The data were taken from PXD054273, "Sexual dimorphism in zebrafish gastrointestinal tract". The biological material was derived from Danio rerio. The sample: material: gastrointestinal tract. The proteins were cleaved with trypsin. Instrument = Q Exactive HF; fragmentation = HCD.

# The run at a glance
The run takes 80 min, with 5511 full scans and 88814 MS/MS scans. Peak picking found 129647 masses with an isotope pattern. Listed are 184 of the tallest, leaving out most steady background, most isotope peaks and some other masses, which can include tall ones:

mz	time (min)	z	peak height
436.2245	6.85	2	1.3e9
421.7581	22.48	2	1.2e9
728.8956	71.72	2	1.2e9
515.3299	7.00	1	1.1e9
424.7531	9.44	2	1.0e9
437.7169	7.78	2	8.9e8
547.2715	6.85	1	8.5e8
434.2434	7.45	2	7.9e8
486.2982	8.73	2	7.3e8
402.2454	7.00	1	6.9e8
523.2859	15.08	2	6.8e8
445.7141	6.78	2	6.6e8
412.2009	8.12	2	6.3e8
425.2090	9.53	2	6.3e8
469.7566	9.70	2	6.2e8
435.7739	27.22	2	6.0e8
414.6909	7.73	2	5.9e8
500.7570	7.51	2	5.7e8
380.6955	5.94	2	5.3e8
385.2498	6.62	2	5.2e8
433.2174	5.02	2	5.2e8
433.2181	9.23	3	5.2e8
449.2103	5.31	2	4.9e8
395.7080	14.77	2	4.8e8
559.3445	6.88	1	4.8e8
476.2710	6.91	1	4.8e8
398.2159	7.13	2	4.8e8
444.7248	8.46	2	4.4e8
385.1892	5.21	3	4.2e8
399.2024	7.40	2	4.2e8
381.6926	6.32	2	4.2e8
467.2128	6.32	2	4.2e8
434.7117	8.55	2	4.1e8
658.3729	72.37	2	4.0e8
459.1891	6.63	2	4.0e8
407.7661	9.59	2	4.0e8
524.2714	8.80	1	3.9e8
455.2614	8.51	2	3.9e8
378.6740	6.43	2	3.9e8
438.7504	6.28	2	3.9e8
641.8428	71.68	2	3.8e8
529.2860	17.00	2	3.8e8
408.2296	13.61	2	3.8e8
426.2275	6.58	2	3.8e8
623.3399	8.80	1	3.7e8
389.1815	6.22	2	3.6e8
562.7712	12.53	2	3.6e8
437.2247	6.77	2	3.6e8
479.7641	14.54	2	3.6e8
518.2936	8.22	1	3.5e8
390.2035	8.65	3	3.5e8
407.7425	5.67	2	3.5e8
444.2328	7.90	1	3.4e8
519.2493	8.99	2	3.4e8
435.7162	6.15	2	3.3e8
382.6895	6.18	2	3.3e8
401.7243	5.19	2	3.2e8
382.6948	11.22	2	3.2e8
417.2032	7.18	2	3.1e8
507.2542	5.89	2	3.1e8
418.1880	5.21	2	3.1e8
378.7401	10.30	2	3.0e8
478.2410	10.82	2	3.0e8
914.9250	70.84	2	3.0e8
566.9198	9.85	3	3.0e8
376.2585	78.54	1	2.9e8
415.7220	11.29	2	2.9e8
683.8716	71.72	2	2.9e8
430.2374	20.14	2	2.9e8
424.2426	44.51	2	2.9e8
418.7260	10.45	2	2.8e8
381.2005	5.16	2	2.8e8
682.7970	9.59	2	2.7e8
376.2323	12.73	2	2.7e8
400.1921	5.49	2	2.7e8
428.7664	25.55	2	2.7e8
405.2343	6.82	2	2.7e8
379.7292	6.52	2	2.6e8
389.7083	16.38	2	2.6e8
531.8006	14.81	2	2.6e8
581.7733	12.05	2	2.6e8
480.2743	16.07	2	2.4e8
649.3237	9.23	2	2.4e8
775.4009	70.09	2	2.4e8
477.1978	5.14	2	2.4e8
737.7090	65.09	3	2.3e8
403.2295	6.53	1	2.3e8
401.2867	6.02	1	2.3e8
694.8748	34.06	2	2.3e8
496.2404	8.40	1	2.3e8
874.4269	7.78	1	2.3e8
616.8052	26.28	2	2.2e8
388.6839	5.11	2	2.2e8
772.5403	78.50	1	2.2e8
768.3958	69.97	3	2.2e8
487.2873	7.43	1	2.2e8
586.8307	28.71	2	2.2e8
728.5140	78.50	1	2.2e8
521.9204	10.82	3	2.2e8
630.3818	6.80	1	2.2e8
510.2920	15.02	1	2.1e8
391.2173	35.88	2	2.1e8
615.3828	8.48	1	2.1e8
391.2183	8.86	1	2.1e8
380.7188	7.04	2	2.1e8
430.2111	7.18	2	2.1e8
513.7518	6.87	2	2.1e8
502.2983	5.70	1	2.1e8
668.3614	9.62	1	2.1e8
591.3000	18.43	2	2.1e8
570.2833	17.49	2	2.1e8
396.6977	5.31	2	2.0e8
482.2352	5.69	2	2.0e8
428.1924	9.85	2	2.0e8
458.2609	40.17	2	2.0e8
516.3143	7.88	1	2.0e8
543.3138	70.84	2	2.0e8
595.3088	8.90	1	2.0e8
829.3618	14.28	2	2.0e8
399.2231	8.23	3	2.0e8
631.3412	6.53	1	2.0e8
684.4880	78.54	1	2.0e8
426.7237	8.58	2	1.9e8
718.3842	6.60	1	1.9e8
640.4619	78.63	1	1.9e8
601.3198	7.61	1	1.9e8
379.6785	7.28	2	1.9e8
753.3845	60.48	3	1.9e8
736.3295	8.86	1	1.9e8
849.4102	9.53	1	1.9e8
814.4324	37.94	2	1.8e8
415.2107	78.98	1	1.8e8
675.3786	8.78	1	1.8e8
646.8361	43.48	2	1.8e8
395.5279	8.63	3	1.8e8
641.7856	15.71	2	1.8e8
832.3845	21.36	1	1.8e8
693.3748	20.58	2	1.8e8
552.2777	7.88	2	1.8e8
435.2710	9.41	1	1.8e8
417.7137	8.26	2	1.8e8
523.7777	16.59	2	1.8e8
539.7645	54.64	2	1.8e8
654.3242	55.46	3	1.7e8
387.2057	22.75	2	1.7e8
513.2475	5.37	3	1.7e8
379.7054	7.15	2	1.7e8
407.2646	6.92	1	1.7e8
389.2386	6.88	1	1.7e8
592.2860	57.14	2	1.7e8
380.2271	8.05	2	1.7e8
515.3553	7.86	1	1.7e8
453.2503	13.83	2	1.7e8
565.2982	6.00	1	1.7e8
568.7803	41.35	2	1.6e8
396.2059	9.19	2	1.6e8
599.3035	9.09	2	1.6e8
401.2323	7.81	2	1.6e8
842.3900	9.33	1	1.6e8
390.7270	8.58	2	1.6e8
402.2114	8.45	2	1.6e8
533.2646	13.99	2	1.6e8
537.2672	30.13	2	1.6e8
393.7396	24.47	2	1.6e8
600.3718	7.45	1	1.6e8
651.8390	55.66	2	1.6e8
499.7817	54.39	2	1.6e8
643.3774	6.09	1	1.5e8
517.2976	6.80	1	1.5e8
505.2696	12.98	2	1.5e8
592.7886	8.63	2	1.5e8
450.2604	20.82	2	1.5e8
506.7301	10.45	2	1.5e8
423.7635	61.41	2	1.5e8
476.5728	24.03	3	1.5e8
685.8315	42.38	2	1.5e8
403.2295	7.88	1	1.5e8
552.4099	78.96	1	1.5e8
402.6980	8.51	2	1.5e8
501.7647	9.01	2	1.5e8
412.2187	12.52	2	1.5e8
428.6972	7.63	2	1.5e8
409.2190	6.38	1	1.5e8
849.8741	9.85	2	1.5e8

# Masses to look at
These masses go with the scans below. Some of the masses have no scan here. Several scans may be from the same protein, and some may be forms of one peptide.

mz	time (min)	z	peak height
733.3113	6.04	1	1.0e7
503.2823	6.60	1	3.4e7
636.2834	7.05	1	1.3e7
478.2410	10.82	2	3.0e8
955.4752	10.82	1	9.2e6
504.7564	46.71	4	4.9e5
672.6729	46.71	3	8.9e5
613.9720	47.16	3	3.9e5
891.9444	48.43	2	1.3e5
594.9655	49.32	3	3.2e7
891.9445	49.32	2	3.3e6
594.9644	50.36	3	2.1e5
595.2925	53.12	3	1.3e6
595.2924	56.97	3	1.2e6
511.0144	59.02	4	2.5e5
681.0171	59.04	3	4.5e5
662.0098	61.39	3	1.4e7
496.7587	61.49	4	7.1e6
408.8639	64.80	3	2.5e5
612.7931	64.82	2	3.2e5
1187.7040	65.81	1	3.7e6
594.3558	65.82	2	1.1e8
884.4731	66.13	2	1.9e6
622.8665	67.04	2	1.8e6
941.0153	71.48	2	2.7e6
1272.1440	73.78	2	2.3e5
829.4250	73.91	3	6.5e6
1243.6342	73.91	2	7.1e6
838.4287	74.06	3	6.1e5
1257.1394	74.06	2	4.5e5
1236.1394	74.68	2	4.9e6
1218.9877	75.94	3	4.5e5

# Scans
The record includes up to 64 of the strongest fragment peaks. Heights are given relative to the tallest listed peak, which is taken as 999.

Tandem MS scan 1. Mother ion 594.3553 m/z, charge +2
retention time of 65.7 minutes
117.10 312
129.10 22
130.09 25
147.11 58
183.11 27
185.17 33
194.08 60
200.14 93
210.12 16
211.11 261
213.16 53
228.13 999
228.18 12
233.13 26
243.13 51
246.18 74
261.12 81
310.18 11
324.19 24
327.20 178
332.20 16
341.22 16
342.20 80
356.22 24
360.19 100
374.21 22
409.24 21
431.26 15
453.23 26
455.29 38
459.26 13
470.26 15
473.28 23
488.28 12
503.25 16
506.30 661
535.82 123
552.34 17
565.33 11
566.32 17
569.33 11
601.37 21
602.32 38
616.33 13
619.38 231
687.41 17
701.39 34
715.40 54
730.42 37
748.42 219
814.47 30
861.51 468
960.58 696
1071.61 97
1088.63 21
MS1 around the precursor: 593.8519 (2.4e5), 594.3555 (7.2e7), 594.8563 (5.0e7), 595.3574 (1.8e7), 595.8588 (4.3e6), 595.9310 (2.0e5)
Peptide matches:
1. VQVLELPYVK	99%
Source protein: Leukocyte elastase inhibitor isoform X1 (serpinb1, A0AC58I2K6)
Identified fragments: b2 at 228.13 | y8 at 960.58 | y4 at 506.30 | y7 at 861.51 | b2-NH3 at 211.11 | y5 at 619.38 | y6 at 748.42 | b3 at 327.20 | y9-H2O²⁺ at 535.82 | int(PYV) at 360.19 | y9-NH3 at 1071.61 | a2 at 200.14 | int(PY) at 261.12 | int(VLE) at 342.20 | y2 at 246.18 | y1 at 147.11 | int(VL) at 213.16 | int(LE) at 243.13 | int(VLEL) at 455.29 | y6-H2O at 730.42 | int(VL-CO) at 185.17 | int(PY-CO) at 233.13 | y1-NH3 at 130.09 | int(VLE-H2O) at 324.19 | int(LEL) at 356.22 | int(LPYV) at 473.28 | y1-H2O at 129.10 | int(LPY) at 374.21 | y9 at 1088.63 | y3 at 409.24 | int(QVL) at 341.22 | b2-H2O at 210.12 | int(ELPY) at 503.25 | int(QVLE) at 470.26 | y7²⁺ at 431.26 | y4-H2O at 488.28 | b3-NH3 at 310.18 | b5 at 569.33

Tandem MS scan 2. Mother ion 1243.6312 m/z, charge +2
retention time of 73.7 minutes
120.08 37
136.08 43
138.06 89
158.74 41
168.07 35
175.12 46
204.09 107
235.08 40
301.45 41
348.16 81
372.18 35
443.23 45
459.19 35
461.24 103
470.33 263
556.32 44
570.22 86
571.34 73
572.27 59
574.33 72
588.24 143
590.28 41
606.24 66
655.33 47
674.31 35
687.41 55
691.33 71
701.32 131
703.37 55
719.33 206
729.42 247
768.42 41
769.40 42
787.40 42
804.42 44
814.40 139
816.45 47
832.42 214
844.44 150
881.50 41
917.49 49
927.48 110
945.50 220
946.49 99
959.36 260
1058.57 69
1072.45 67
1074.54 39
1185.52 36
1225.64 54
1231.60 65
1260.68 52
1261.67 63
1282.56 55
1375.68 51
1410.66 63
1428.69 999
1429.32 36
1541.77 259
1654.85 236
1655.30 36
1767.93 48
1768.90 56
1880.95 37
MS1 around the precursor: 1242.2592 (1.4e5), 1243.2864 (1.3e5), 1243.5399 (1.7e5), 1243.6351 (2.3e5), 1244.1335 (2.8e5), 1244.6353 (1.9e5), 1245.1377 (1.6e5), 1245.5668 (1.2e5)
Peptide matches:
1. EELSM(+15.99)LILLPEETQDGSDPLLK	90%
Source protein: Leukocyte elastase inhibitor isoform X1 (serpinb1, A0AC58I2K6)
Identified fragments: y13 at 1428.69 | y4 at 470.33 | y14 at 1541.77 | y7 at 729.42 | y15 at 1654.85 | b8 at 945.50 | b7 at 832.42 | b6 at 719.33 | y8 at 844.44 | b5-H2O at 588.24 | b7-H2O at 814.40 | b6-H2O at 701.32 | b8-H2O at 927.48 | int(LSM(+15.99)L) at 461.24 | int(LSM(+15.99)) at 348.16 | a6 at 691.33 | b9 at 1058.57 | b5 at 606.24 | y13-H2O at 1410.66 | y16 at 1767.93 | b6-CH4SO at 655.33 | a7 at 804.42 | b8-CH4SO at 881.50 | int(SM(+15.99)) at 235.08 | b3 at 372.18

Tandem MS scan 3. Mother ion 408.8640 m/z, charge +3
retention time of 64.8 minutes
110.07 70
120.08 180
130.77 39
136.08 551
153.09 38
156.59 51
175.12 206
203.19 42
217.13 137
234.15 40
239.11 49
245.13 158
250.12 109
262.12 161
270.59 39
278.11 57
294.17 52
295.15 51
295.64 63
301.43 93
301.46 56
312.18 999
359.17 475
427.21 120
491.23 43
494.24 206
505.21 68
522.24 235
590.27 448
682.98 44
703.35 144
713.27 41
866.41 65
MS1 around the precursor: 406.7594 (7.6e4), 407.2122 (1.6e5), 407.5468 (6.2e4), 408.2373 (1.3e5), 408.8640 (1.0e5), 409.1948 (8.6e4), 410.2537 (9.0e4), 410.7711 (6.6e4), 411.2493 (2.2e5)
Peptide matches:
1. PFNYIYDHR	99%
Source protein: Leukocyte elastase inhibitor isoform X1 (serpinb1, A0AC58I2K6)
Identified fragments: y2 at 312.18 | imm Y at 136.08 | b3 at 359.17 | y4 at 590.27 | b4 at 522.24 | y1 at 175.12 | a4 at 494.24 | imm F at 120.08 | int(FN) at 262.12 | b2 at 245.13 | y5 at 703.35 | a2 at 217.13 | y3 at 427.21 | int(NY-CO) at 250.12 | imm H at 110.07 | b4-NH3 at 505.21 | y6 at 866.41 | y4²⁺ at 295.64 | int(NY) at 278.11 | y2-H2O at 294.17 | y2²⁺ at 156.59 | y2-NH3 at 295.15

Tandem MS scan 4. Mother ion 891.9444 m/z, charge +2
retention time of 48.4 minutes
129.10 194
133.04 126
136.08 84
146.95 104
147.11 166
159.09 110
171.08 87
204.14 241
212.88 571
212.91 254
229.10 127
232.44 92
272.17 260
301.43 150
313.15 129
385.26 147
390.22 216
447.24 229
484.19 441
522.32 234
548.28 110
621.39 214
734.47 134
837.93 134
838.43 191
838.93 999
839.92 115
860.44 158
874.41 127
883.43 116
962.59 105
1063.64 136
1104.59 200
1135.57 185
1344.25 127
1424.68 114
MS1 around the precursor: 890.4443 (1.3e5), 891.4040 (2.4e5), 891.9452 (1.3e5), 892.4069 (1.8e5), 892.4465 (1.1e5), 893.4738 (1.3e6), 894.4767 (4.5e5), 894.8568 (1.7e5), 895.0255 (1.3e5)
Peptide matches:
1. NNM(+15.99)DTQTDIIVHLPR	99%
Source protein: Leukocyte elastase inhibitor isoform X1 (serpinb1, A0AC58I2K6)
Identified fragments: y2 at 272.17 | y4 at 522.32 | y5 at 621.39 | y3 at 385.26 | y9 at 1063.64 | y6 at 734.47 | b2 at 229.10 | p-NH3²⁺ at 883.43 | y8 at 962.59

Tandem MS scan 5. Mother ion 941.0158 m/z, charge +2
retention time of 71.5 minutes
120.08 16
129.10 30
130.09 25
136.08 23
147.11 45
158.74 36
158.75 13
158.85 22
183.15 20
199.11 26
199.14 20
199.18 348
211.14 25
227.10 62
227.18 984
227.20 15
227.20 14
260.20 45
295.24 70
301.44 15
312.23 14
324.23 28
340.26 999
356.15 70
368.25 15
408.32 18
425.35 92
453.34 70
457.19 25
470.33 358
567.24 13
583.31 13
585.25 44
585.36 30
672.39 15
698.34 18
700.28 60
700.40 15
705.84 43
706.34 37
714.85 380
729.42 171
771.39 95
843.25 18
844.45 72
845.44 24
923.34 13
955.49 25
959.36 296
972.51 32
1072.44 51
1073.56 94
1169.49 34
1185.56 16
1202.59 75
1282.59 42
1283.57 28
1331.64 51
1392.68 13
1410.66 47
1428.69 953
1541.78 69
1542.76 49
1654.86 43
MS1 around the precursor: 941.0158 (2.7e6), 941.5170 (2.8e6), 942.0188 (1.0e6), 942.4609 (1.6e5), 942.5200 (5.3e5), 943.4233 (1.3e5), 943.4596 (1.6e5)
Compared with scan 2, this peptide measures about 605.23 Da lighter. The peaks in common include scan 2's y4, y7, y8, y13, y14 and y15. Moved by the same mass: that scan's b9 to 453.34 (b4 here).
Peptide matches:
1. LILLPEETQDGSDPLLK	99%
Source protein: Leukocyte elastase inhibitor isoform X1 (serpinb1, A0AC58I2K6)
Identified fragments: b3 at 340.26 | b2 at 227.18 | y13 at 1428.69 | y13²⁺ at 714.85 | y4 at 470.33 | a2 at 199.18 | y7 at 729.42 | y14²⁺ at 771.39 | y10 at 1073.56 | a4 at 425.35 | y11 at 1202.59 | y8 at 844.45 | b4 at 453.34 | int(PEE) at 356.15 | y14 at 1541.78 | int(PE) at 227.10 | int(PEETQD) at 700.28 | y12 at 1331.64 | y2 at 260.20 | y1 at 147.11 | int(PEETQ) at 585.25 | y15 at 1654.86 | y13-H2O²⁺ at 705.84 | y13-NH3²⁺ at 706.34 | y9 at 972.51 | y5 at 585.36 | y1-H2O at 129.10 | int(LLP) at 324.23 | int(PE-CO) at 199.11 | y1-NH3 at 130.09 | int(LP) at 211.14 | int(PEET) at 457.19 | int(LP-CO) at 183.15 | y11-NH3 at 1185.56 | y6 at 672.39

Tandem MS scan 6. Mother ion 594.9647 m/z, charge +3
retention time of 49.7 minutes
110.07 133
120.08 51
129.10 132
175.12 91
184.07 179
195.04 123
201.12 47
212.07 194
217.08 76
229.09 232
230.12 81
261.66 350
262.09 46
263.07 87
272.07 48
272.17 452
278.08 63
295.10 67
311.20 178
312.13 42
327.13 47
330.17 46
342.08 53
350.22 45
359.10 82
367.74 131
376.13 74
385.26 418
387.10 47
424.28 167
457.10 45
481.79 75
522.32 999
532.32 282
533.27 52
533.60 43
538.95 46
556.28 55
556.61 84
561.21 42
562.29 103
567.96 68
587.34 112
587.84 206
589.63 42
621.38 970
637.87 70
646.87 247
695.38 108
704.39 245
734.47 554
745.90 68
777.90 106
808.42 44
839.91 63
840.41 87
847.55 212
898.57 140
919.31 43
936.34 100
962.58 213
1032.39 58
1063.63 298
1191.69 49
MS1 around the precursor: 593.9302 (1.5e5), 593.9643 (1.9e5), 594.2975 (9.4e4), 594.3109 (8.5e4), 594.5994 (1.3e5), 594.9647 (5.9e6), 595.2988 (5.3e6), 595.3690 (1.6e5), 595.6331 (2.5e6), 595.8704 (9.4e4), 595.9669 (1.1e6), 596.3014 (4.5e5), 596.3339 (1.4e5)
The same neutral mass as scan 4, in a different charge state. The peaks in common include scan 4's b2, y2, y3, y4, y5, y6, y8 and y9.
Peptide matches:
1. NNM(+15.99)DTQTDIIVHLPR	99%
Source protein: Leukocyte elastase inhibitor isoform X1 (serpinb1, A0AC58I2K6)
Identified fragments: y4 at 522.32 | y5 at 621.38 | y6 at 734.47 | y2 at 272.17 | y3 at 385.26 | y4²⁺ at 261.66 | y9 at 1063.63 | y9²⁺ at 532.32 | y11²⁺ at 646.87 | y12²⁺ at 704.39 | b2 at 229.09 | y8 at 962.58 | y7 at 847.55 | y10-NH3²⁺ at 587.84 | b2-NH3 at 212.07 | y5²⁺ at 311.20 | y7²⁺ at 424.28 | imm H at 110.07 | y6²⁺ at 367.74 | y10-H2O²⁺ at 587.34 | y12-H2O²⁺ at 695.38 | y13²⁺ at 777.90 | b8 at 936.34 | y1 at 175.12 | int(M(+15.99)D) at 263.07 | b3-NH3 at 359.10 | int(TQ) at 230.12 | int(DT) at 217.08 | y8²⁺ at 481.79 | b3 at 376.13 | y11-H2O²⁺ at 637.87 | y13-CH4SO²⁺ at 745.90 | b9-NH3 at 1032.39 | y10 at 1191.69 | int(NM(+15.99)) at 262.09 | int(TDI) at 330.17 | int(IVH) at 350.22 | b8-NH3 at 919.31 | b3-CH4SO at 312.13

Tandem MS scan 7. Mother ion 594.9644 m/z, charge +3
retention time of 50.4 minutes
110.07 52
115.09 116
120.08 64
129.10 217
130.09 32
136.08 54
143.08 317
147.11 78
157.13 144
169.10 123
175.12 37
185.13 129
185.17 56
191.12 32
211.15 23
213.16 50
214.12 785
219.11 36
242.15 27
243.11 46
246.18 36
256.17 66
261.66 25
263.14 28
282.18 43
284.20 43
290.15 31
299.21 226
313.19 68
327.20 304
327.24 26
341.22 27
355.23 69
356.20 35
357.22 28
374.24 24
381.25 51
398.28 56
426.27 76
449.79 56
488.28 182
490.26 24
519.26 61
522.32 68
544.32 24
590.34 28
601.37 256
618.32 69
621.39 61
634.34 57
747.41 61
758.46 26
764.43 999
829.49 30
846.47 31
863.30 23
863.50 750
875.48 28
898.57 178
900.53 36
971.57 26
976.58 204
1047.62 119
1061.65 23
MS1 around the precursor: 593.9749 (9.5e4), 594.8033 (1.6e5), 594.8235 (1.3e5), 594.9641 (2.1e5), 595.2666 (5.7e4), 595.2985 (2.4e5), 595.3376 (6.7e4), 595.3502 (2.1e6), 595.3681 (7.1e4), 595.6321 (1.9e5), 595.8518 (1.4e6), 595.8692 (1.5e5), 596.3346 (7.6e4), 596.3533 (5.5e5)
Same precursor as scan 6. Recurring here: that scan's y1, y4, y4²⁺ and y5.
Peptide matches:
1. NNM(+15.99)DTQTDIIVHLPR	55%
2. LAAYAQYQASQQNQAK	10%
3. none of these	35%
Another sequence also explains some of the peaks.
Source protein: Leukocyte elastase inhibitor isoform X1 (serpinb1, A0AC58I2K6), if the peptide is right
Identified fragments, assuming the first: y4 at 522.32 | y5 at 621.39 | imm H at 110.07 | y1 at 175.12 | y4²⁺ at 261.66
Another precursor seems to contribute: AAALVYLNQVK, 2+, precursor 595.35. Ions: b2 at 143.08 | y1 at 147.11 | b3 at 214.12 | y2 at 246.18 | b4 at 327.20 | y3 at 374.24 | b5 at 426.27 | y4 at 488.28 | y6 at 764.43 | y7 at 863.50 | y8 at 976.58 | y9 at 1047.62

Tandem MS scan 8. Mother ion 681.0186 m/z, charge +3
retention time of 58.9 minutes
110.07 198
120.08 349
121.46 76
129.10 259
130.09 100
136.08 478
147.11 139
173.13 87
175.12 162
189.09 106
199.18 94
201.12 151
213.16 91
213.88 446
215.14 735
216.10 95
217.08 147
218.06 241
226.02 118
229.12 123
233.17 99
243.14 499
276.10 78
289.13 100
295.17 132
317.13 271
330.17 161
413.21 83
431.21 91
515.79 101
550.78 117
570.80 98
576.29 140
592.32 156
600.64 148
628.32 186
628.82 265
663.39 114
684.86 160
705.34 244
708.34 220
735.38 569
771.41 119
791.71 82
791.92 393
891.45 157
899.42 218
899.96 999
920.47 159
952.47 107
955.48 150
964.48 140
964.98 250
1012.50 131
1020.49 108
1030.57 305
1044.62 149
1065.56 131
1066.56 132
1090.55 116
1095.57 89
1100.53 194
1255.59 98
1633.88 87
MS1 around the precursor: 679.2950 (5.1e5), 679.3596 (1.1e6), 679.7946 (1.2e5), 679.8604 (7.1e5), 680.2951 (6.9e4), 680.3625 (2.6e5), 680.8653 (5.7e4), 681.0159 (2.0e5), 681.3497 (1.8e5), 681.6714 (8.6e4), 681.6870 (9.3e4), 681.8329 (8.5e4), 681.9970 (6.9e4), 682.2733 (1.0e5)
Peptide matches:
1. LESELTIDKLH(+57.02)EWTNR	90%
Source protein: Leukocyte elastase inhibitor isoform X1 (serpinb1, A0AC58I2K6)
Identified fragments: y14²⁺ at 899.96 | a2 at 215.14 | y11²⁺ at 735.38 | b2 at 243.14 | y12²⁺ at 791.92 | y15²⁺ 13C at 964.98 | y5 at 705.34 | y6 at 899.42 | imm H at 110.07 | y1 at 175.12 | b3 at 330.17 | y10²⁺ at 684.86 | y14-NH3²⁺ at 891.45 | int(ID-CO) at 201.12 | y15-H2O²⁺ at 955.48 | int(ES) at 217.08 | y15²⁺ at 964.48 | y4 at 576.29 | y7 at 1012.50 | int(ID) at 229.12 | int(ES-CO) at 189.09 | y8²⁺ at 570.80 | int(TN) at 216.10

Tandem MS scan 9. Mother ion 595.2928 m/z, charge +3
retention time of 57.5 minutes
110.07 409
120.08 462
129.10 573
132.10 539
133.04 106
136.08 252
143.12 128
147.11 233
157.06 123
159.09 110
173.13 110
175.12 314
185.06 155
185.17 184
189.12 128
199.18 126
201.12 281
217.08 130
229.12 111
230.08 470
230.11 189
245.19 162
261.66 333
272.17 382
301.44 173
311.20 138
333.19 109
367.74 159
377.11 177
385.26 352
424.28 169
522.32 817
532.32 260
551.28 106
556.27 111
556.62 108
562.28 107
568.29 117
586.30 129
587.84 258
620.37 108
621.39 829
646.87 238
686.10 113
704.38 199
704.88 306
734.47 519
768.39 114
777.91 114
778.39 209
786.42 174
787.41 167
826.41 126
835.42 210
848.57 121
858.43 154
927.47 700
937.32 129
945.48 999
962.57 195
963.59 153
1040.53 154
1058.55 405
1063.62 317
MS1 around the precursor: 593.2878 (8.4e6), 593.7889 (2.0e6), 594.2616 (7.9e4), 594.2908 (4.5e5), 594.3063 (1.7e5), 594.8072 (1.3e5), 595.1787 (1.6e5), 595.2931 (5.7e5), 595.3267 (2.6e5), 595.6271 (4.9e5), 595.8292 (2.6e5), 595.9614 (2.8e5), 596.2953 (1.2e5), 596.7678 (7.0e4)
Compared with scan 4, the neutral mass is about 0.98 Da heavier. The peaks in common include scan 4's y2, y3, y4, y5, y6, y8 and y9. Moved by the same mass: scan 4's b2 to 230.08.
Peptide matches:
1. NN(+0.98)M(+15.99)DTQTDIIVHLPR	75%
2. N(+0.98)NM(+15.99)DTQTDIIVHLPR	25%
The peaks do not settle the modification site.
Source protein: Leukocyte elastase inhibitor isoform X1 (serpinb1, A0AC58I2K6)
Identified fragments, assuming the first: y5 at 621.39 | y4 at 522.32 | y6 at 734.47 | b2 at 230.08 | imm H at 110.07 | y2 at 272.17 | y3 at 385.26 | y4²⁺ at 261.66 | y9 at 1063.62 | y1 at 175.12 | y12²⁺ 13C at 704.88 | int(DI-CO) at 201.12 | y9²⁺ at 532.32 | y10-NH3²⁺ at 587.84 | y11²⁺ at 646.87 | y14²⁺ at 835.42 | y12²⁺ at 704.38 | y8 at 962.57 | int(TQ) at 230.11 | b3 at 377.11 | y7²⁺ at 424.28 | y6²⁺ at 367.74 | y5²⁺ at 311.20 | int(DT) at 217.08 | b8 at 937.32 | y14-H2O²⁺ at 826.41 | y13²⁺ at 777.91 | int(DI) at 229.12

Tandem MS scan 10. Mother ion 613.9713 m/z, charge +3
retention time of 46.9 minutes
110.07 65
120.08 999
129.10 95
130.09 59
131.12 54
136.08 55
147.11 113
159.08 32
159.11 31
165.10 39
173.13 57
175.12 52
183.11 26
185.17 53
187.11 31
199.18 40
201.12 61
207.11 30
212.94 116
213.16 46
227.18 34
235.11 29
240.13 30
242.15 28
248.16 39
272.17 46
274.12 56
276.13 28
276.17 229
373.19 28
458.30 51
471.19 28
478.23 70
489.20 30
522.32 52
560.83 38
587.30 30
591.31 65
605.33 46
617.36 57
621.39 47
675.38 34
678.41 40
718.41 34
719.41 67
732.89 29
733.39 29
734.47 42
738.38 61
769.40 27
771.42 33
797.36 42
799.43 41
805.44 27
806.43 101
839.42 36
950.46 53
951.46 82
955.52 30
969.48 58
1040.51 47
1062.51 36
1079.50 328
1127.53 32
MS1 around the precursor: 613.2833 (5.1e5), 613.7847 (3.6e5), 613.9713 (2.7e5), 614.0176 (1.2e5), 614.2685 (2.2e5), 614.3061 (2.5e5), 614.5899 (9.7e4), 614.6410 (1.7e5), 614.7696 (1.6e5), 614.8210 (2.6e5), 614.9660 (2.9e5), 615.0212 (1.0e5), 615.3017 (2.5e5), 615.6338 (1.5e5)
Peptide matches:
1. NNM(+15.99)DTQTD(+57.02)IIVHLPR	35%
2. none of these	65%
Source protein: Leukocyte elastase inhibitor isoform X1 (serpinb1, A0AC58I2K6), if the peptide is right
Identified fragments: y13²⁺ at 806.43 | imm H at 110.07 | y1 at 175.12 | y4 at 522.32 | y5 at 621.39 | y2 at 272.17 | y6 at 734.47 | y9²⁺ at 560.83 | y11²⁺ at 675.38 | y12²⁺ 13C at 733.39 | y12²⁺ at 732.89

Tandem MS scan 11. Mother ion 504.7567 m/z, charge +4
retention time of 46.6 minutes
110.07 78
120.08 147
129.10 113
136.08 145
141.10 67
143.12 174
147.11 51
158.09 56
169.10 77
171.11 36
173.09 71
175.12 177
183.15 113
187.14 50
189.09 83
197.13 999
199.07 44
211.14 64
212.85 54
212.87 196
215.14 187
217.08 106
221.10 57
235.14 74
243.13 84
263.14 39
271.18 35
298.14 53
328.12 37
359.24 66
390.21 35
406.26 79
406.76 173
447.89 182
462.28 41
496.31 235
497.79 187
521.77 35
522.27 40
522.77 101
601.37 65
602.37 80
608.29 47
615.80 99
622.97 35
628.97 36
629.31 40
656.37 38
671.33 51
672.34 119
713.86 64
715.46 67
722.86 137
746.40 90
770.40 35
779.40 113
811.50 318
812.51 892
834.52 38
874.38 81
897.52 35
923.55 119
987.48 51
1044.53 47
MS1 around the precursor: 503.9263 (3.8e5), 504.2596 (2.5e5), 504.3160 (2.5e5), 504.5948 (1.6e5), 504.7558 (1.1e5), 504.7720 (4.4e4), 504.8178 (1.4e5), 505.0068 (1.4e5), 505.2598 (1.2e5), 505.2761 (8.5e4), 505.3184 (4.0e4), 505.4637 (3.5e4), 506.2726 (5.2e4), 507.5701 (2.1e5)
Relative to scan 8, this peptide measures about 25.04 Da lighter. Recurring here: scan 8's b2 and y1. Shifted by that mass, divided by the ion's charge: scan 8's y6 to 874.38, y10²⁺ to 672.34, y11²⁺ to 722.86, y12²⁺ to 779.40.
Peptide matches:
1. LESELTIDKLHEW(+31.99)TNR	90%
Source protein: Leukocyte elastase inhibitor isoform X1 (serpinb1, A0AC58I2K6)
Identified fragments: a2 at 215.14 | y1 at 175.12 | y11²⁺ at 722.86 | y10²⁺ at 672.34 | y12²⁺ at 779.40 | y9²⁺ at 615.80 | b2 at 243.13 | y6 at 874.38 | imm H at 110.07 | y11-H2O²⁺ at 713.86 | y1-NH3 at 158.09 | y3 at 390.21 | y12-H2O²⁺ at 770.40

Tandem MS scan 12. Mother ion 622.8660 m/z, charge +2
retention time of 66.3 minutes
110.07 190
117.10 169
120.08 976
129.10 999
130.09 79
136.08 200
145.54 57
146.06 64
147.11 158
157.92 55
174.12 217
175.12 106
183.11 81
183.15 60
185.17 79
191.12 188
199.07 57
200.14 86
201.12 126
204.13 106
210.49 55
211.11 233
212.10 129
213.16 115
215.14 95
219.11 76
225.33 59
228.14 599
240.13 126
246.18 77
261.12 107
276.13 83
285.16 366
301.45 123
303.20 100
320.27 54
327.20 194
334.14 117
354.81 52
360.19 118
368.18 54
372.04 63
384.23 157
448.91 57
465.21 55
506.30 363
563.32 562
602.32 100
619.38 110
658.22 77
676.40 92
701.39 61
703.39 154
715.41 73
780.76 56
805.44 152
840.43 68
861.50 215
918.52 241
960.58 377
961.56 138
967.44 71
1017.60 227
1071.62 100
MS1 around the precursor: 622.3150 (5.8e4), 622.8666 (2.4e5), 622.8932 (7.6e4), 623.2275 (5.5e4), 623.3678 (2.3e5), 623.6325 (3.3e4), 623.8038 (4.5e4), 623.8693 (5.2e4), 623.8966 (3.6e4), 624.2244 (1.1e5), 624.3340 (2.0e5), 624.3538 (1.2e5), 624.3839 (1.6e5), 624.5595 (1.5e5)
Against scan 1, this peptide measures about 57.02 Da heavier. Recurring here: that scan's b2, b3, y1, y2, y4 and y5. Moved by the same mass: scan 1's y6 to 805.44, y7 to 918.52, y8 to 1017.60.
Peptide matches:
1. VQVLE(+57.02)LPYVK	70%
2. none of these	30%
Source protein: Leukocyte elastase inhibitor isoform X1 (serpinb1, A0AC58I2K6), if the peptide is right
Identified fragments: y1-H2O at 129.10 | b2 at 228.14 | y4 at 506.30 | y7 at 918.52 | b2-NH3 at 211.11 | y8 at 1017.60 | imm Y at 136.08 | b3 at 327.20 | y1 at 147.11 | y6 at 805.44 | int(PYV) at 360.19 | y5 at 619.38 | a2 at 200.14 | y1-NH3 at 130.09 | y2 at 246.18

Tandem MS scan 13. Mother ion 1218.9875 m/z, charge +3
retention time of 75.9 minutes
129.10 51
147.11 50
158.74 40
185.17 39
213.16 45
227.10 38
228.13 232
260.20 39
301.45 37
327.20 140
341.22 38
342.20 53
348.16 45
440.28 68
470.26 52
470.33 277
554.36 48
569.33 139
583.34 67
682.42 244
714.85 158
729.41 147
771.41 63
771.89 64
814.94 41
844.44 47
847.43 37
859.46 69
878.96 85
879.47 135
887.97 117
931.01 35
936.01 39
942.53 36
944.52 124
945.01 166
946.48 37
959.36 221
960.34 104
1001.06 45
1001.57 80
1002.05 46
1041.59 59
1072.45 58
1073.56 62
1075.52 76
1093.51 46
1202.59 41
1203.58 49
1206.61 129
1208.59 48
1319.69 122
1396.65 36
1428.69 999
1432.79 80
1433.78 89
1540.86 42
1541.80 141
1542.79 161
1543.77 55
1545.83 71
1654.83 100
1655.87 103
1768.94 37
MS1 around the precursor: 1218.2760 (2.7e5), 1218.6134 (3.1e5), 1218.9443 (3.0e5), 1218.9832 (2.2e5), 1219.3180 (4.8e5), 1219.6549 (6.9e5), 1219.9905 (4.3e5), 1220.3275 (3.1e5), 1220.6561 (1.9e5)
Relative to scan 2, this peptide measures about 1168.69 Da heavier. Shared peaks include that scan's y4, y7, y8, y13, y14 and y15. Shifted by that mass: scan 2's b3 to 1540.86 (b13 here).
Peptide matches:
1. VQVLELPYVKEELSM(+15.99)LILLPEETQDGSDPLLK	99%
Source protein: Leukocyte elastase inhibitor isoform X1 (serpinb1, A0AC58I2K6)
Identified fragments: y13 at 1428.69 | y4 at 470.33 | b6 at 682.42 | b2 at 228.13 | b16²⁺ 13C at 945.01 | y14 13C at 1542.79 | y13²⁺ at 714.85 | y7 at 729.41 | y14 at 1541.80 | b3 at 327.20 | b5 at 569.33 | b15-NH3²⁺ at 879.47 | b16²⁺ at 944.52 | b15²⁺ at 887.97 | y29-H2O²⁺ at 1655.87 | y15 at 1654.83 | b15-H2O²⁺ at 878.96 | b17²⁺ 13C at 1001.57 | b4 at 440.28 | y10 at 1073.56 | b9 at 1041.59 | int(VLE) at 342.20 | int(QVLE) at 470.26 | y1-H2O at 129.10 | y1 at 147.11 | y11 13C at 1203.58 | y8 at 844.44 | int(LSM(+15.99)) at 348.16 | b17²⁺ at 1001.06 | int(VL) at 213.16 | b13 at 1540.86 | y11 at 1202.59 | y2 at 260.20 | b16-NH3²⁺ at 936.01 | int(VL-CO) at 185.17 | int(PE) at 227.10 | int(QVL) at 341.22 | b8 at 942.53

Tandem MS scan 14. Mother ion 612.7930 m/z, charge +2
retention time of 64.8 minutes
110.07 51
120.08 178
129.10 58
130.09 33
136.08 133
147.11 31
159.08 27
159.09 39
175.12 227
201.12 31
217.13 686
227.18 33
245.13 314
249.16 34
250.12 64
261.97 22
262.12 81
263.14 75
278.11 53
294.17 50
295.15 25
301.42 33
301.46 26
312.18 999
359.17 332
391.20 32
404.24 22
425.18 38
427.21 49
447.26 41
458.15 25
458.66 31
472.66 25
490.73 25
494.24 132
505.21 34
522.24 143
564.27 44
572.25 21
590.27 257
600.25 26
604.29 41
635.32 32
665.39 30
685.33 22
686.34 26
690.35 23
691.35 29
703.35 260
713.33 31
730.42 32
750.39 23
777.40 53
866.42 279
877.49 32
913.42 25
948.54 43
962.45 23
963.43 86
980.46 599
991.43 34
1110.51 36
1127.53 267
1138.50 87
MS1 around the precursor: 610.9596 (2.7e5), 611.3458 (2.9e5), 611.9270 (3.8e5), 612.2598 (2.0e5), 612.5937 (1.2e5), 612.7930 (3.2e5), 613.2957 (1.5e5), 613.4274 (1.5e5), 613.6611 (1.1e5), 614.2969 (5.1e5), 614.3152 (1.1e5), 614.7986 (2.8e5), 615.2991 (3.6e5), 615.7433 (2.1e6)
Same neutral mass as scan 3, in a different charge state and at about the same time. Recurring here: scan 3's b3, b4, y1, y2, y3, y4, y5 and y6.
Peptide matches:
1. PFNYIYDHR	99%
Source protein: Leukocyte elastase inhibitor isoform X1 (serpinb1, A0AC58I2K6)
Identified fragments: y2 at 312.18 | a2 at 217.13 | y7 at 980.46 | b3 at 359.17 | b2 at 245.13 | y6 at 866.42 | y8 at 1127.53 | y5 at 703.35 | y4 at 590.27 | y1 at 175.12 | imm F at 120.08 | b4 at 522.24 | imm Y at 136.08 | a4 at 494.24 | y7-NH3 at 963.43 | int(FN) at 262.12 | int(NY-CO) at 250.12 | int(NY) at 278.11 | imm H at 110.07 | y2-H2O at 294.17 | y3 at 427.21 | y8²⁺ at 564.27 | p-NH3²⁺ at 604.29 | int(FNY) at 425.18 | y8-NH3 at 1110.51 | b4-NH3 at 505.21 | b5 at 635.32 | int(NYI) at 391.20 | y7²⁺ at 490.73 | y2-NH3 at 295.15 | b7 at 913.42 | y7-H2O at 962.45 | y4-H2O at 572.25

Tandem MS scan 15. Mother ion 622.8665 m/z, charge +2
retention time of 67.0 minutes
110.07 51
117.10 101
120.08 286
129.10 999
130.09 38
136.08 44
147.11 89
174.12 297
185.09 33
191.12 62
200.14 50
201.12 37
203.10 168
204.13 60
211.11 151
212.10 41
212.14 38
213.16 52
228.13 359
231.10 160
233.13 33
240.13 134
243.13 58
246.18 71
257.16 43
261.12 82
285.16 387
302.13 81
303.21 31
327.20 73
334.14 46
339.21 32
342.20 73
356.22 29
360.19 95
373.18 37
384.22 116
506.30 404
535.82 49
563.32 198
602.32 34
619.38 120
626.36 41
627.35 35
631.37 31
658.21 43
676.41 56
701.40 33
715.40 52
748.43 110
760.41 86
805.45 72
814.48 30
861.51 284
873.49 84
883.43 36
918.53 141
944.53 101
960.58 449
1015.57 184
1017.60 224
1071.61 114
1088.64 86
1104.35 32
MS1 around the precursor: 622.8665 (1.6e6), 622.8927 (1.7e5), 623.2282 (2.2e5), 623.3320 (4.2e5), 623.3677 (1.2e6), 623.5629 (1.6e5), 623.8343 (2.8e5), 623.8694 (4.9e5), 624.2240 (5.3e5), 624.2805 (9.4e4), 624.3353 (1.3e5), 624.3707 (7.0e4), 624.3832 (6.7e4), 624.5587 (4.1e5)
Compared with scan 1, the neutral mass is about 57.02 Da heavier. Recurring here: scan 1's y1, y2, y4, y5, y6, y7, y8 and y9. Shifted by that mass: scan 1's b2 to 285.16, b3 to 384.22, b5 to 626.36.
Peptide matches:
1. (+57.02)-VQVLELPYVK	80%
2. VQVLE(+57.02)LPYVK	5%
3. none of these	15%
The peaks do not settle the modification site.
Source protein: Leukocyte elastase inhibitor isoform X1 (serpinb1, A0AC58I2K6)
Identified fragments, assuming the first: a1 at 129.10 | y8 at 960.58 | y4 at 506.30 | b2 at 285.16 | int(QV) at 228.13 | y7 at 861.51 | y5 at 619.38 | b3 at 384.22 | y9-NH3 at 1071.61 | y6 at 748.43 | int(PYV) at 360.19 | y1 at 147.11 | y9 at 1088.64 | int(PY) at 261.12 | int(VLE) at 342.20 | y2 at 246.18 | int(LE) at 243.13 | int(VL) at 213.16 | int(QV-CO) at 200.14 | y9-H2O²⁺ at 535.82 | imm Y at 136.08 | a2 at 257.16 | b5 at 626.36 | y1-NH3 at 130.09 | int(PY-CO) at 233.13 | int(LEL) at 356.22

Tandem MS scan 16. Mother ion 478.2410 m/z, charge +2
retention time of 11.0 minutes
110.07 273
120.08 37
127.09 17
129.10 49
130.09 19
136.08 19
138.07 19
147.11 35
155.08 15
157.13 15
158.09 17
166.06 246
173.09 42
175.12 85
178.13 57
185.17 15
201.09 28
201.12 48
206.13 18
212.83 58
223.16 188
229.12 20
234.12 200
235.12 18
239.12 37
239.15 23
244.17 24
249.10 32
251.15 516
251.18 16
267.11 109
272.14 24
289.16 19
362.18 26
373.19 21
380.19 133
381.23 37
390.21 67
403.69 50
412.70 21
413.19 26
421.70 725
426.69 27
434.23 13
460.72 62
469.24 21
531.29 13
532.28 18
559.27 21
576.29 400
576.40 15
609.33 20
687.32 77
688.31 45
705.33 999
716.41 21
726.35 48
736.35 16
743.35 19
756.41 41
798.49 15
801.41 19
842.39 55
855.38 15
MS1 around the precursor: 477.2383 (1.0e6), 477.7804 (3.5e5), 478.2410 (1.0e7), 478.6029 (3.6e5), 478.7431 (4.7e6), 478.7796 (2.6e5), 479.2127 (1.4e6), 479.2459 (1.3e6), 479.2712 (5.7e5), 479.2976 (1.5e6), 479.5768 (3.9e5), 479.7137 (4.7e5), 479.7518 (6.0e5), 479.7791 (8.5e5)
Relative to scan 8, this peptide measures about 1085.57 Da lighter. Shared peaks include that scan's y1, y4 and y5. Moved by the same mass, divided by the ion's charge: scan 8's y15²⁺ to 421.70 (y6²⁺ here).
Peptide matches:
1. LHEWTNR	99%
Source protein: Leukocyte elastase inhibitor isoform X1 (serpinb1, A0AC58I2K6)
Identified fragments: y5 at 705.33 | y6²⁺ at 421.70 | b2 at 251.15 | y4 at 576.29 | imm H at 110.07 | a2 at 223.16 | b3 at 380.19 | int(HE) at 267.11 | y1 at 175.12 | y5-H2O at 687.32 | y3 at 390.21 | y6 at 842.39 | y5-NH3 at 688.31 | int(HE-CO) at 239.12 | int(HE-H2O) at 249.10 | b3-H2O at 362.18 | y2-NH3 at 272.14 | p-H2O²⁺ at 469.24 | y6-H2O²⁺ at 412.70 | y3-NH3 at 373.19 | y4-NH3 at 559.27 | y2 at 289.16 | y1-NH3 at 158.09

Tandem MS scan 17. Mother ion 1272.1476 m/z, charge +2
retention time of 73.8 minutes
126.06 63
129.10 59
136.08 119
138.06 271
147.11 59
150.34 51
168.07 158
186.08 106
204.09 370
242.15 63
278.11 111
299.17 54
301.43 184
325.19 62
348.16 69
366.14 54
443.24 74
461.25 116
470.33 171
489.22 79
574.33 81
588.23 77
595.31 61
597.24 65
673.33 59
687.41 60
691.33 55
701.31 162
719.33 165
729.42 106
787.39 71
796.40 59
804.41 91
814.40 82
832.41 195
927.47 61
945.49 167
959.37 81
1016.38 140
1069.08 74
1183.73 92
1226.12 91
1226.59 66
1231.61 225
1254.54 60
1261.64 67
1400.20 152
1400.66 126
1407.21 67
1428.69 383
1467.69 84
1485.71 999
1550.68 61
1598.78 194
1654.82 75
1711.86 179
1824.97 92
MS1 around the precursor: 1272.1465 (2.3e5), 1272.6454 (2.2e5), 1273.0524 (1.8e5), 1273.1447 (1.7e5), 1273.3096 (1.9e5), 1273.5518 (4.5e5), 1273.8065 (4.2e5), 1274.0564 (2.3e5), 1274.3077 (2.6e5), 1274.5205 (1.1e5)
Peptide matches:
1. EELSM(+15.99)LILLPEETQD(+57.02)GSDPLLK	15%
2. EELSM(+15.99)LILLPEE(+57.02)TQDGSDPLLK	10%
3. EELSM(+15.99)LILLPE(+57.02)ETQDGSDPLLK	10%
4. EELSM(+15.99)LILLPEETQDGSD(+57.02)PLLK	5%
5. none of these	60%
The peaks do not settle the modification site.
Source protein: Leukocyte elastase inhibitor isoform X1 (serpinb1, A0AC58I2K6), if the peptide is right
Identified fragments, assuming the first: y13 at 1485.71 | b7 at 832.41 | y14 at 1598.78 | y15 at 1711.86 | y4 at 470.33 | b8 at 945.49 | b6 at 719.33 | b6-H2O at 701.31 | y7 at 729.42 | y16 at 1824.97 | a7 at 804.41 | y13-H2O at 1467.69 | b7-H2O at 814.40 | b5-H2O at 588.23 | int(LSM(+15.99)) at 348.16 | b8-H2O at 927.47 | y1 at 147.11 | y1-H2O at 129.10 | a6 at 691.33

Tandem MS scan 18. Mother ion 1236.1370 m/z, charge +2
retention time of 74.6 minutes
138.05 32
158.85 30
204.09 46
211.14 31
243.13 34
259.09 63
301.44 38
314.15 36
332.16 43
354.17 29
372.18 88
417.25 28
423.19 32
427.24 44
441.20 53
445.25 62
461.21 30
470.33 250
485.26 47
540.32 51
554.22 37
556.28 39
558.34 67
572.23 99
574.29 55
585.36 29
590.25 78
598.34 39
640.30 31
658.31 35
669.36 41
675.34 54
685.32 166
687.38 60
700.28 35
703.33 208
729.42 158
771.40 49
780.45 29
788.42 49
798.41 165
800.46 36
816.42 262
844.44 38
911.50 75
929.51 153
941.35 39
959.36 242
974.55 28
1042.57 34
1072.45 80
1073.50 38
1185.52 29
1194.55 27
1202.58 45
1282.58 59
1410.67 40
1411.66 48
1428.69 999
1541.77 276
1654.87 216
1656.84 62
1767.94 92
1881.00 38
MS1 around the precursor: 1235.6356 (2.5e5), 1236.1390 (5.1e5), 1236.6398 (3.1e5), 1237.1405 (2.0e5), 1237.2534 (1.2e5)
Peptide matches:
1. EELSMLILLPEETQDGSDPLLK selected as M+1	99%
Source protein: Leukocyte elastase inhibitor isoform X1 (serpinb1, A0AC58I2K6)
Identified fragments: y13 at 1428.69 | y14 at 1541.77 | b7 at 816.42 | y4 at 470.33 | y15 at 1654.87 | b6 at 703.33 | b6-H2O at 685.32 | b7-H2O at 798.41 | y7 at 729.42 | b8 at 929.51 | b5-H2O at 572.23 | y16 at 1767.94 | b3 at 372.18 | b5 at 590.25 | b8-H2O at 911.50 | b2 at 259.09 | int(LSML) at 445.25 | a6 at 675.34 | b4-H2O at 441.20 | a7 at 788.42 | y14²⁺ at 771.40 | y13-NH3 at 1411.66 | y11 at 1202.58 | int(LSM) at 332.16 | y13-H2O at 1410.67 | y8 at 844.44 | int(LSM-H2O) at 314.15 | int(PEETQD) at 700.28 | int(EL) at 243.13 | b9 at 1042.57 | int(LP) at 211.14 | int(ELSM) at 461.21 | b3-H2O at 354.17 | y5 at 585.36

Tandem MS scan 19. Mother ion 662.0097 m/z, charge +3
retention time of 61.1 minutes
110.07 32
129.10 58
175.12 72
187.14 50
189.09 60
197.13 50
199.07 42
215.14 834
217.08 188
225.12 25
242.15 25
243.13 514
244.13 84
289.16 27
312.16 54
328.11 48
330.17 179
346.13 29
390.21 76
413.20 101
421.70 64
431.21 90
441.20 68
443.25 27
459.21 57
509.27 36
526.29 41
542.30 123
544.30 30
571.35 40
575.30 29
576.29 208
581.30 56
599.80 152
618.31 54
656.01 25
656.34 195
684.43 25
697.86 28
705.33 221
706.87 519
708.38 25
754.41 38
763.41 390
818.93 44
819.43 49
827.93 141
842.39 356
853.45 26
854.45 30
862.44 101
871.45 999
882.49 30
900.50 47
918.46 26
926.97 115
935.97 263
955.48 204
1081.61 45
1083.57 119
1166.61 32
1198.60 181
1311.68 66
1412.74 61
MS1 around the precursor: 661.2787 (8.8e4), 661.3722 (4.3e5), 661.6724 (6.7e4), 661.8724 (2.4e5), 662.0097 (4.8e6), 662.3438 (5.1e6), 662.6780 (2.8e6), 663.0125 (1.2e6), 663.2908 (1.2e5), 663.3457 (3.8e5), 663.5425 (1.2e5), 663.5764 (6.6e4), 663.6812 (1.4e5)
Against scan 8, the neutral mass is about 57.03 Da lighter. Recurring here: that scan's b2, b3, y1, y4 and y5. Moved by the same mass, divided by the ion's charge: that scan's y6 to 842.39, y7 to 955.48, y10²⁺ to 656.34, y11²⁺ to 706.87, y12²⁺ to 763.41.
Peptide matches:
1. LESELTIDKLHEWTNR	99%
Source protein: Leukocyte elastase inhibitor isoform X1 (serpinb1, A0AC58I2K6)
Identified fragments: y14²⁺ at 871.45 | a2 at 215.14 | y11²⁺ at 706.87 | b2 at 243.13 | y12²⁺ at 763.41 | y6 at 842.39 | y15²⁺ at 935.97 | y5 at 705.33 | y4 at 576.29 | y7 at 955.48 | y10²⁺ at 656.34 | int(ES) at 217.08 | y9 at 1198.60 | b3 at 330.17 | y9²⁺ at 599.80 | y13²⁺ at 827.93 | y8 at 1083.57 | y15-H2O²⁺ at 926.97 | y14-H2O²⁺ at 862.44 | a4 at 431.21 | y3 at 390.21 | y1 at 175.12 | b4-H2O at 441.20 | y10 at 1311.68 | y6²⁺ at 421.70 | y11 at 1412.74 | int(ES-CO) at 189.09 | b4 at 459.21 | y14³⁺ at 581.30 | b3-H2O at 312.16 | y13-H2O²⁺ 13C at 819.43 | int(ESE-H2O) at 328.11 | y13-H2O²⁺ at 818.93 | int(ES-H2O) at 199.07 | y12-H2O²⁺ at 754.41 | imm H at 110.07 | int(ESE) at 346.13 | y11-H2O²⁺ at 697.86 | int(LTID) at 443.25 | y2 at 289.16 | b2-H2O at 225.12 | p-H2O³⁺ at 656.01

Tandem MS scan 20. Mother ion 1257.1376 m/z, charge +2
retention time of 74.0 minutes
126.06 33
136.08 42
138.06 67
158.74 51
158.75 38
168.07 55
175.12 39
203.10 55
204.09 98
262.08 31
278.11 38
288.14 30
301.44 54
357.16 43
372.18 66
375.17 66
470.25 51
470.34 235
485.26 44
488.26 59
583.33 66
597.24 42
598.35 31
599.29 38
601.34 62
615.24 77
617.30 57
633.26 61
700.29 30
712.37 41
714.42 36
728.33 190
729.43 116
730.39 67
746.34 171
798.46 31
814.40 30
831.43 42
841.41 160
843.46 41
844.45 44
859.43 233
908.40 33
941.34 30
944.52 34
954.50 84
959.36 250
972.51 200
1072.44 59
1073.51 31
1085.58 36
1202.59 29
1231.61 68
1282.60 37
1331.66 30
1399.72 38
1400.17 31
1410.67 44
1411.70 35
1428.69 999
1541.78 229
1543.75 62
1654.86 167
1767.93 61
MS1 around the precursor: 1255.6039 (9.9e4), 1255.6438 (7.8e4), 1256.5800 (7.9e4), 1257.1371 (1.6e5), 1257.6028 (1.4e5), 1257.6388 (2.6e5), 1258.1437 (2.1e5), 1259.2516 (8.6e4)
Peptide matches: no confident match

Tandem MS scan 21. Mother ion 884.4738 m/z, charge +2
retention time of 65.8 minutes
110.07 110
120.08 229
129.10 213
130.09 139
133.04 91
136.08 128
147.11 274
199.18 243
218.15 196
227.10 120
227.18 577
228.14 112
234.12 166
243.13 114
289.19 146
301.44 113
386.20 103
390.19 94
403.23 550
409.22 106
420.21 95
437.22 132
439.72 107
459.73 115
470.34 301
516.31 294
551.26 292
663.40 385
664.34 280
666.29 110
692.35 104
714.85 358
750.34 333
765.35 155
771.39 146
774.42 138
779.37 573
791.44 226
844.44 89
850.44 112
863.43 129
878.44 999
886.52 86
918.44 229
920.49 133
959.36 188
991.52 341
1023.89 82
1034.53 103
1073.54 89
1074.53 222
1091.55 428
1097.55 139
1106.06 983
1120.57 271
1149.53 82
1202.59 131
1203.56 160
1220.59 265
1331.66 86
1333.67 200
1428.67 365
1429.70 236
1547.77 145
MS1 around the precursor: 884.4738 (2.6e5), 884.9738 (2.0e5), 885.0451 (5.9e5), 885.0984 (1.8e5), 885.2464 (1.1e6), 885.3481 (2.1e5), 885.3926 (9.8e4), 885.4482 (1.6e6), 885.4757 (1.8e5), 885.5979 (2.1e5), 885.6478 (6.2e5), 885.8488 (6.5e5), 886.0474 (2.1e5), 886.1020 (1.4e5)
Relative to scan 5, this peptide measures about 113.08 Da lighter. Recurring here: that scan's y4, y8, y10, y11, y12, y13, y13²⁺ and y14²⁺.
Peptide matches:
1. ILLPEETQDGSDPLLK	99%
Source protein: Leukocyte elastase inhibitor isoform X1 (serpinb1, A0AC58I2K6)
Identified fragments: b2 at 227.18 | y13 at 1428.67 | y13²⁺ at 714.85 | y4 at 470.34 | y1 at 147.11 | a2 at 199.18 | y1-H2O at 129.10 | y14²⁺ at 771.39 | y1-NH3 at 130.09 | y11 at 1202.59 | y8 at 844.44 | y10 at 1073.54 | y12 at 1331.66

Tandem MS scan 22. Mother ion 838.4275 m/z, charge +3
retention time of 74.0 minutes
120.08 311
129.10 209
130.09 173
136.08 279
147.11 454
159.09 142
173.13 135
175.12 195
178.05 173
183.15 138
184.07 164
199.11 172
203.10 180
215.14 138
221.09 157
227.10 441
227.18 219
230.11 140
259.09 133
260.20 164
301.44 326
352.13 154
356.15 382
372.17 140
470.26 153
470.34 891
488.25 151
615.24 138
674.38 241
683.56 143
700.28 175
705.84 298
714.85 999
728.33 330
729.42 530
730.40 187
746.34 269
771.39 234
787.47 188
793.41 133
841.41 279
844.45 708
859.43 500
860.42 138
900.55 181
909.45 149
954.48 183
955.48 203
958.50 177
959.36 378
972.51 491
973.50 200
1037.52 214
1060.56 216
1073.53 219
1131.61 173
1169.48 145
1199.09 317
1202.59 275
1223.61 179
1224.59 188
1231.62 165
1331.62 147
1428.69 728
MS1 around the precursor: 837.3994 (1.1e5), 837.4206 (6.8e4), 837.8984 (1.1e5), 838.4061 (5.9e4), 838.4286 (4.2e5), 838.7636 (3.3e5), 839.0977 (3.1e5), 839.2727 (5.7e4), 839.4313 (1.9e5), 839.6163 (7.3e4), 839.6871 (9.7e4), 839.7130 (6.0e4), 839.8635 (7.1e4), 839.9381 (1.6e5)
Peptide matches: unidentified

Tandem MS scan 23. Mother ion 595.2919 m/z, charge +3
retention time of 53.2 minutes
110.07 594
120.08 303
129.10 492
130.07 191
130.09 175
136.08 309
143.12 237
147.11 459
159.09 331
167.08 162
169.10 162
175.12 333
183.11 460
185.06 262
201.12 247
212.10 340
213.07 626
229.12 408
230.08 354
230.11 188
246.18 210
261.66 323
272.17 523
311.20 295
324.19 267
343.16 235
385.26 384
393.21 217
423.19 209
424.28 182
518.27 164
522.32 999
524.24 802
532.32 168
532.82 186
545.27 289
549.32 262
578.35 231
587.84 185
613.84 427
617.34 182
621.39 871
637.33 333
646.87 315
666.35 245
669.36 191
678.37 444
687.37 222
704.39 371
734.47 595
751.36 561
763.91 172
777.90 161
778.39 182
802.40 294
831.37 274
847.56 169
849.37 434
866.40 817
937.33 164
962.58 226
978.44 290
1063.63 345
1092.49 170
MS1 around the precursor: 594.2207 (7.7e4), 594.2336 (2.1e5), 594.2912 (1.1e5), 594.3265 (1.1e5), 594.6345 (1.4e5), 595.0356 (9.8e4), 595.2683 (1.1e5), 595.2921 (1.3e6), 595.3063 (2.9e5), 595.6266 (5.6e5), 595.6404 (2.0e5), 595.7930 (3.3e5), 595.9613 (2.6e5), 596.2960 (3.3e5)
Against scan 4, the neutral mass is about 0.98 Da heavier. Shared peaks include scan 4's y2, y3, y4, y5, y6, y8 and y9. Moved by the same mass: that scan's b2 to 230.08.
Peptide matches:
1. NN(+0.98)M(+15.99)DTQTDIIVHLPR	50%
2. N(+0.98)NM(+15.99)DTQTDIIVHLPR	45%
The peaks do not settle the modification site.
Source protein: Leukocyte elastase inhibitor isoform X1 (serpinb1, A0AC58I2K6)
Identified fragments, assuming the first: y4 at 522.32 | y5 at 621.39 | y6 at 734.47 | imm H at 110.07 | y2 at 272.17 | y3 at 385.26 | y12²⁺ at 704.39 | b2 at 230.08 | y9 at 1063.63 | y1 at 175.12 | y4²⁺ at 261.66 | y11²⁺ at 646.87 | y5²⁺ at 311.20 | y8 at 962.58 | y9²⁺ 13C at 532.82 | y10-NH3²⁺ at 587.84 | y7²⁺ at 424.28 | y9²⁺ at 532.32 | b8 at 937.33 | y13²⁺ at 777.90

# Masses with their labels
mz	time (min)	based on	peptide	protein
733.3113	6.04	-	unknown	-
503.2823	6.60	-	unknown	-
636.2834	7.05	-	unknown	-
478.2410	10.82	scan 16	LHEWTNR	serpinb1
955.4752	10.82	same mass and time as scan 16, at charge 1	LHEWTNR	serpinb1
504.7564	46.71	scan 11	LESELTIDKLHEW(+31.99)TNR	serpinb1
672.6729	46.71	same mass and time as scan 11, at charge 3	LESELTIDKLHEW(+31.99)TNR	serpinb1
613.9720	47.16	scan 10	NNM(+15.99)DTQTD(+57.02)IIVHLPR (only a guess)	serpinb1, if the peptide is right
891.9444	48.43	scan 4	NNM(+15.99)DTQTDIIVHLPR	serpinb1
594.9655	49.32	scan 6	NNM(+15.99)DTQTDIIVHLPR	serpinb1
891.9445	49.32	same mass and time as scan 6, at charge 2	NNM(+15.99)DTQTDIIVHLPR	serpinb1
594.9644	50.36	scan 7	NNM(+15.99)DTQTDIIVHLPR (uncertain)	serpinb1, if the peptide is right
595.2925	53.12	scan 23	NN(+0.98)M(+15.99)DTQTDIIVHLPR (site uncertain)	serpinb1
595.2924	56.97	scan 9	NN(+0.98)M(+15.99)DTQTDIIVHLPR (site uncertain)	serpinb1
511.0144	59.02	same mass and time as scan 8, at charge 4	LESELTIDKLH(+57.02)EWTNR	serpinb1
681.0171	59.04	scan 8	LESELTIDKLH(+57.02)EWTNR	serpinb1
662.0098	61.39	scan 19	LESELTIDKLHEWTNR	serpinb1
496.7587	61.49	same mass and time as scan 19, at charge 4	LESELTIDKLHEWTNR	serpinb1
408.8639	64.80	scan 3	PFNYIYDHR	serpinb1
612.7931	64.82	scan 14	PFNYIYDHR	serpinb1
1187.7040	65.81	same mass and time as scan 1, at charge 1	VQVLELPYVK	serpinb1
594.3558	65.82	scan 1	VQVLELPYVK	serpinb1
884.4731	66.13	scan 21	ILLPEETQDGSDPLLK	serpinb1
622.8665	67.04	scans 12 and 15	(+57.02)-VQVLELPYVK (site uncertain)	serpinb1
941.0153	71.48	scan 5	LILLPEETQDGSDPLLK	serpinb1
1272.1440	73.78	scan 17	EELSM(+15.99)LILLPEETQD(+57.02)GSDPLLK (only a guess)	serpinb1, if the peptide is right
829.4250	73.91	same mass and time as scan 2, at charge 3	EELSM(+15.99)LILLPEETQDGSDPLLK	serpinb1
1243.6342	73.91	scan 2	EELSM(+15.99)LILLPEETQDGSDPLLK	serpinb1
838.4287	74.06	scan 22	unknown	-
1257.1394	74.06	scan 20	unknown	-
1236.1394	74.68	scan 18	EELSMLILLPEETQDGSDPLLK selected as M+1	serpinb1
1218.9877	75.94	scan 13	VQVLELPYVKEELSM(+15.99)LILLPEETQDGSDPLLK	serpinb1

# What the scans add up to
- Scans 1, 2, 3, 4, 5, 6, 8, 9, 11, 13, 14, 15, 16, 18, 19, 21 and 23: 9 peptides of Leukocyte elastase inhibitor isoform X1 (serpinb1, A0AC58I2K6). These scans cover residues 205-276 of its 380 residues. Scans 7, 10, 12 and 17 may belong here too.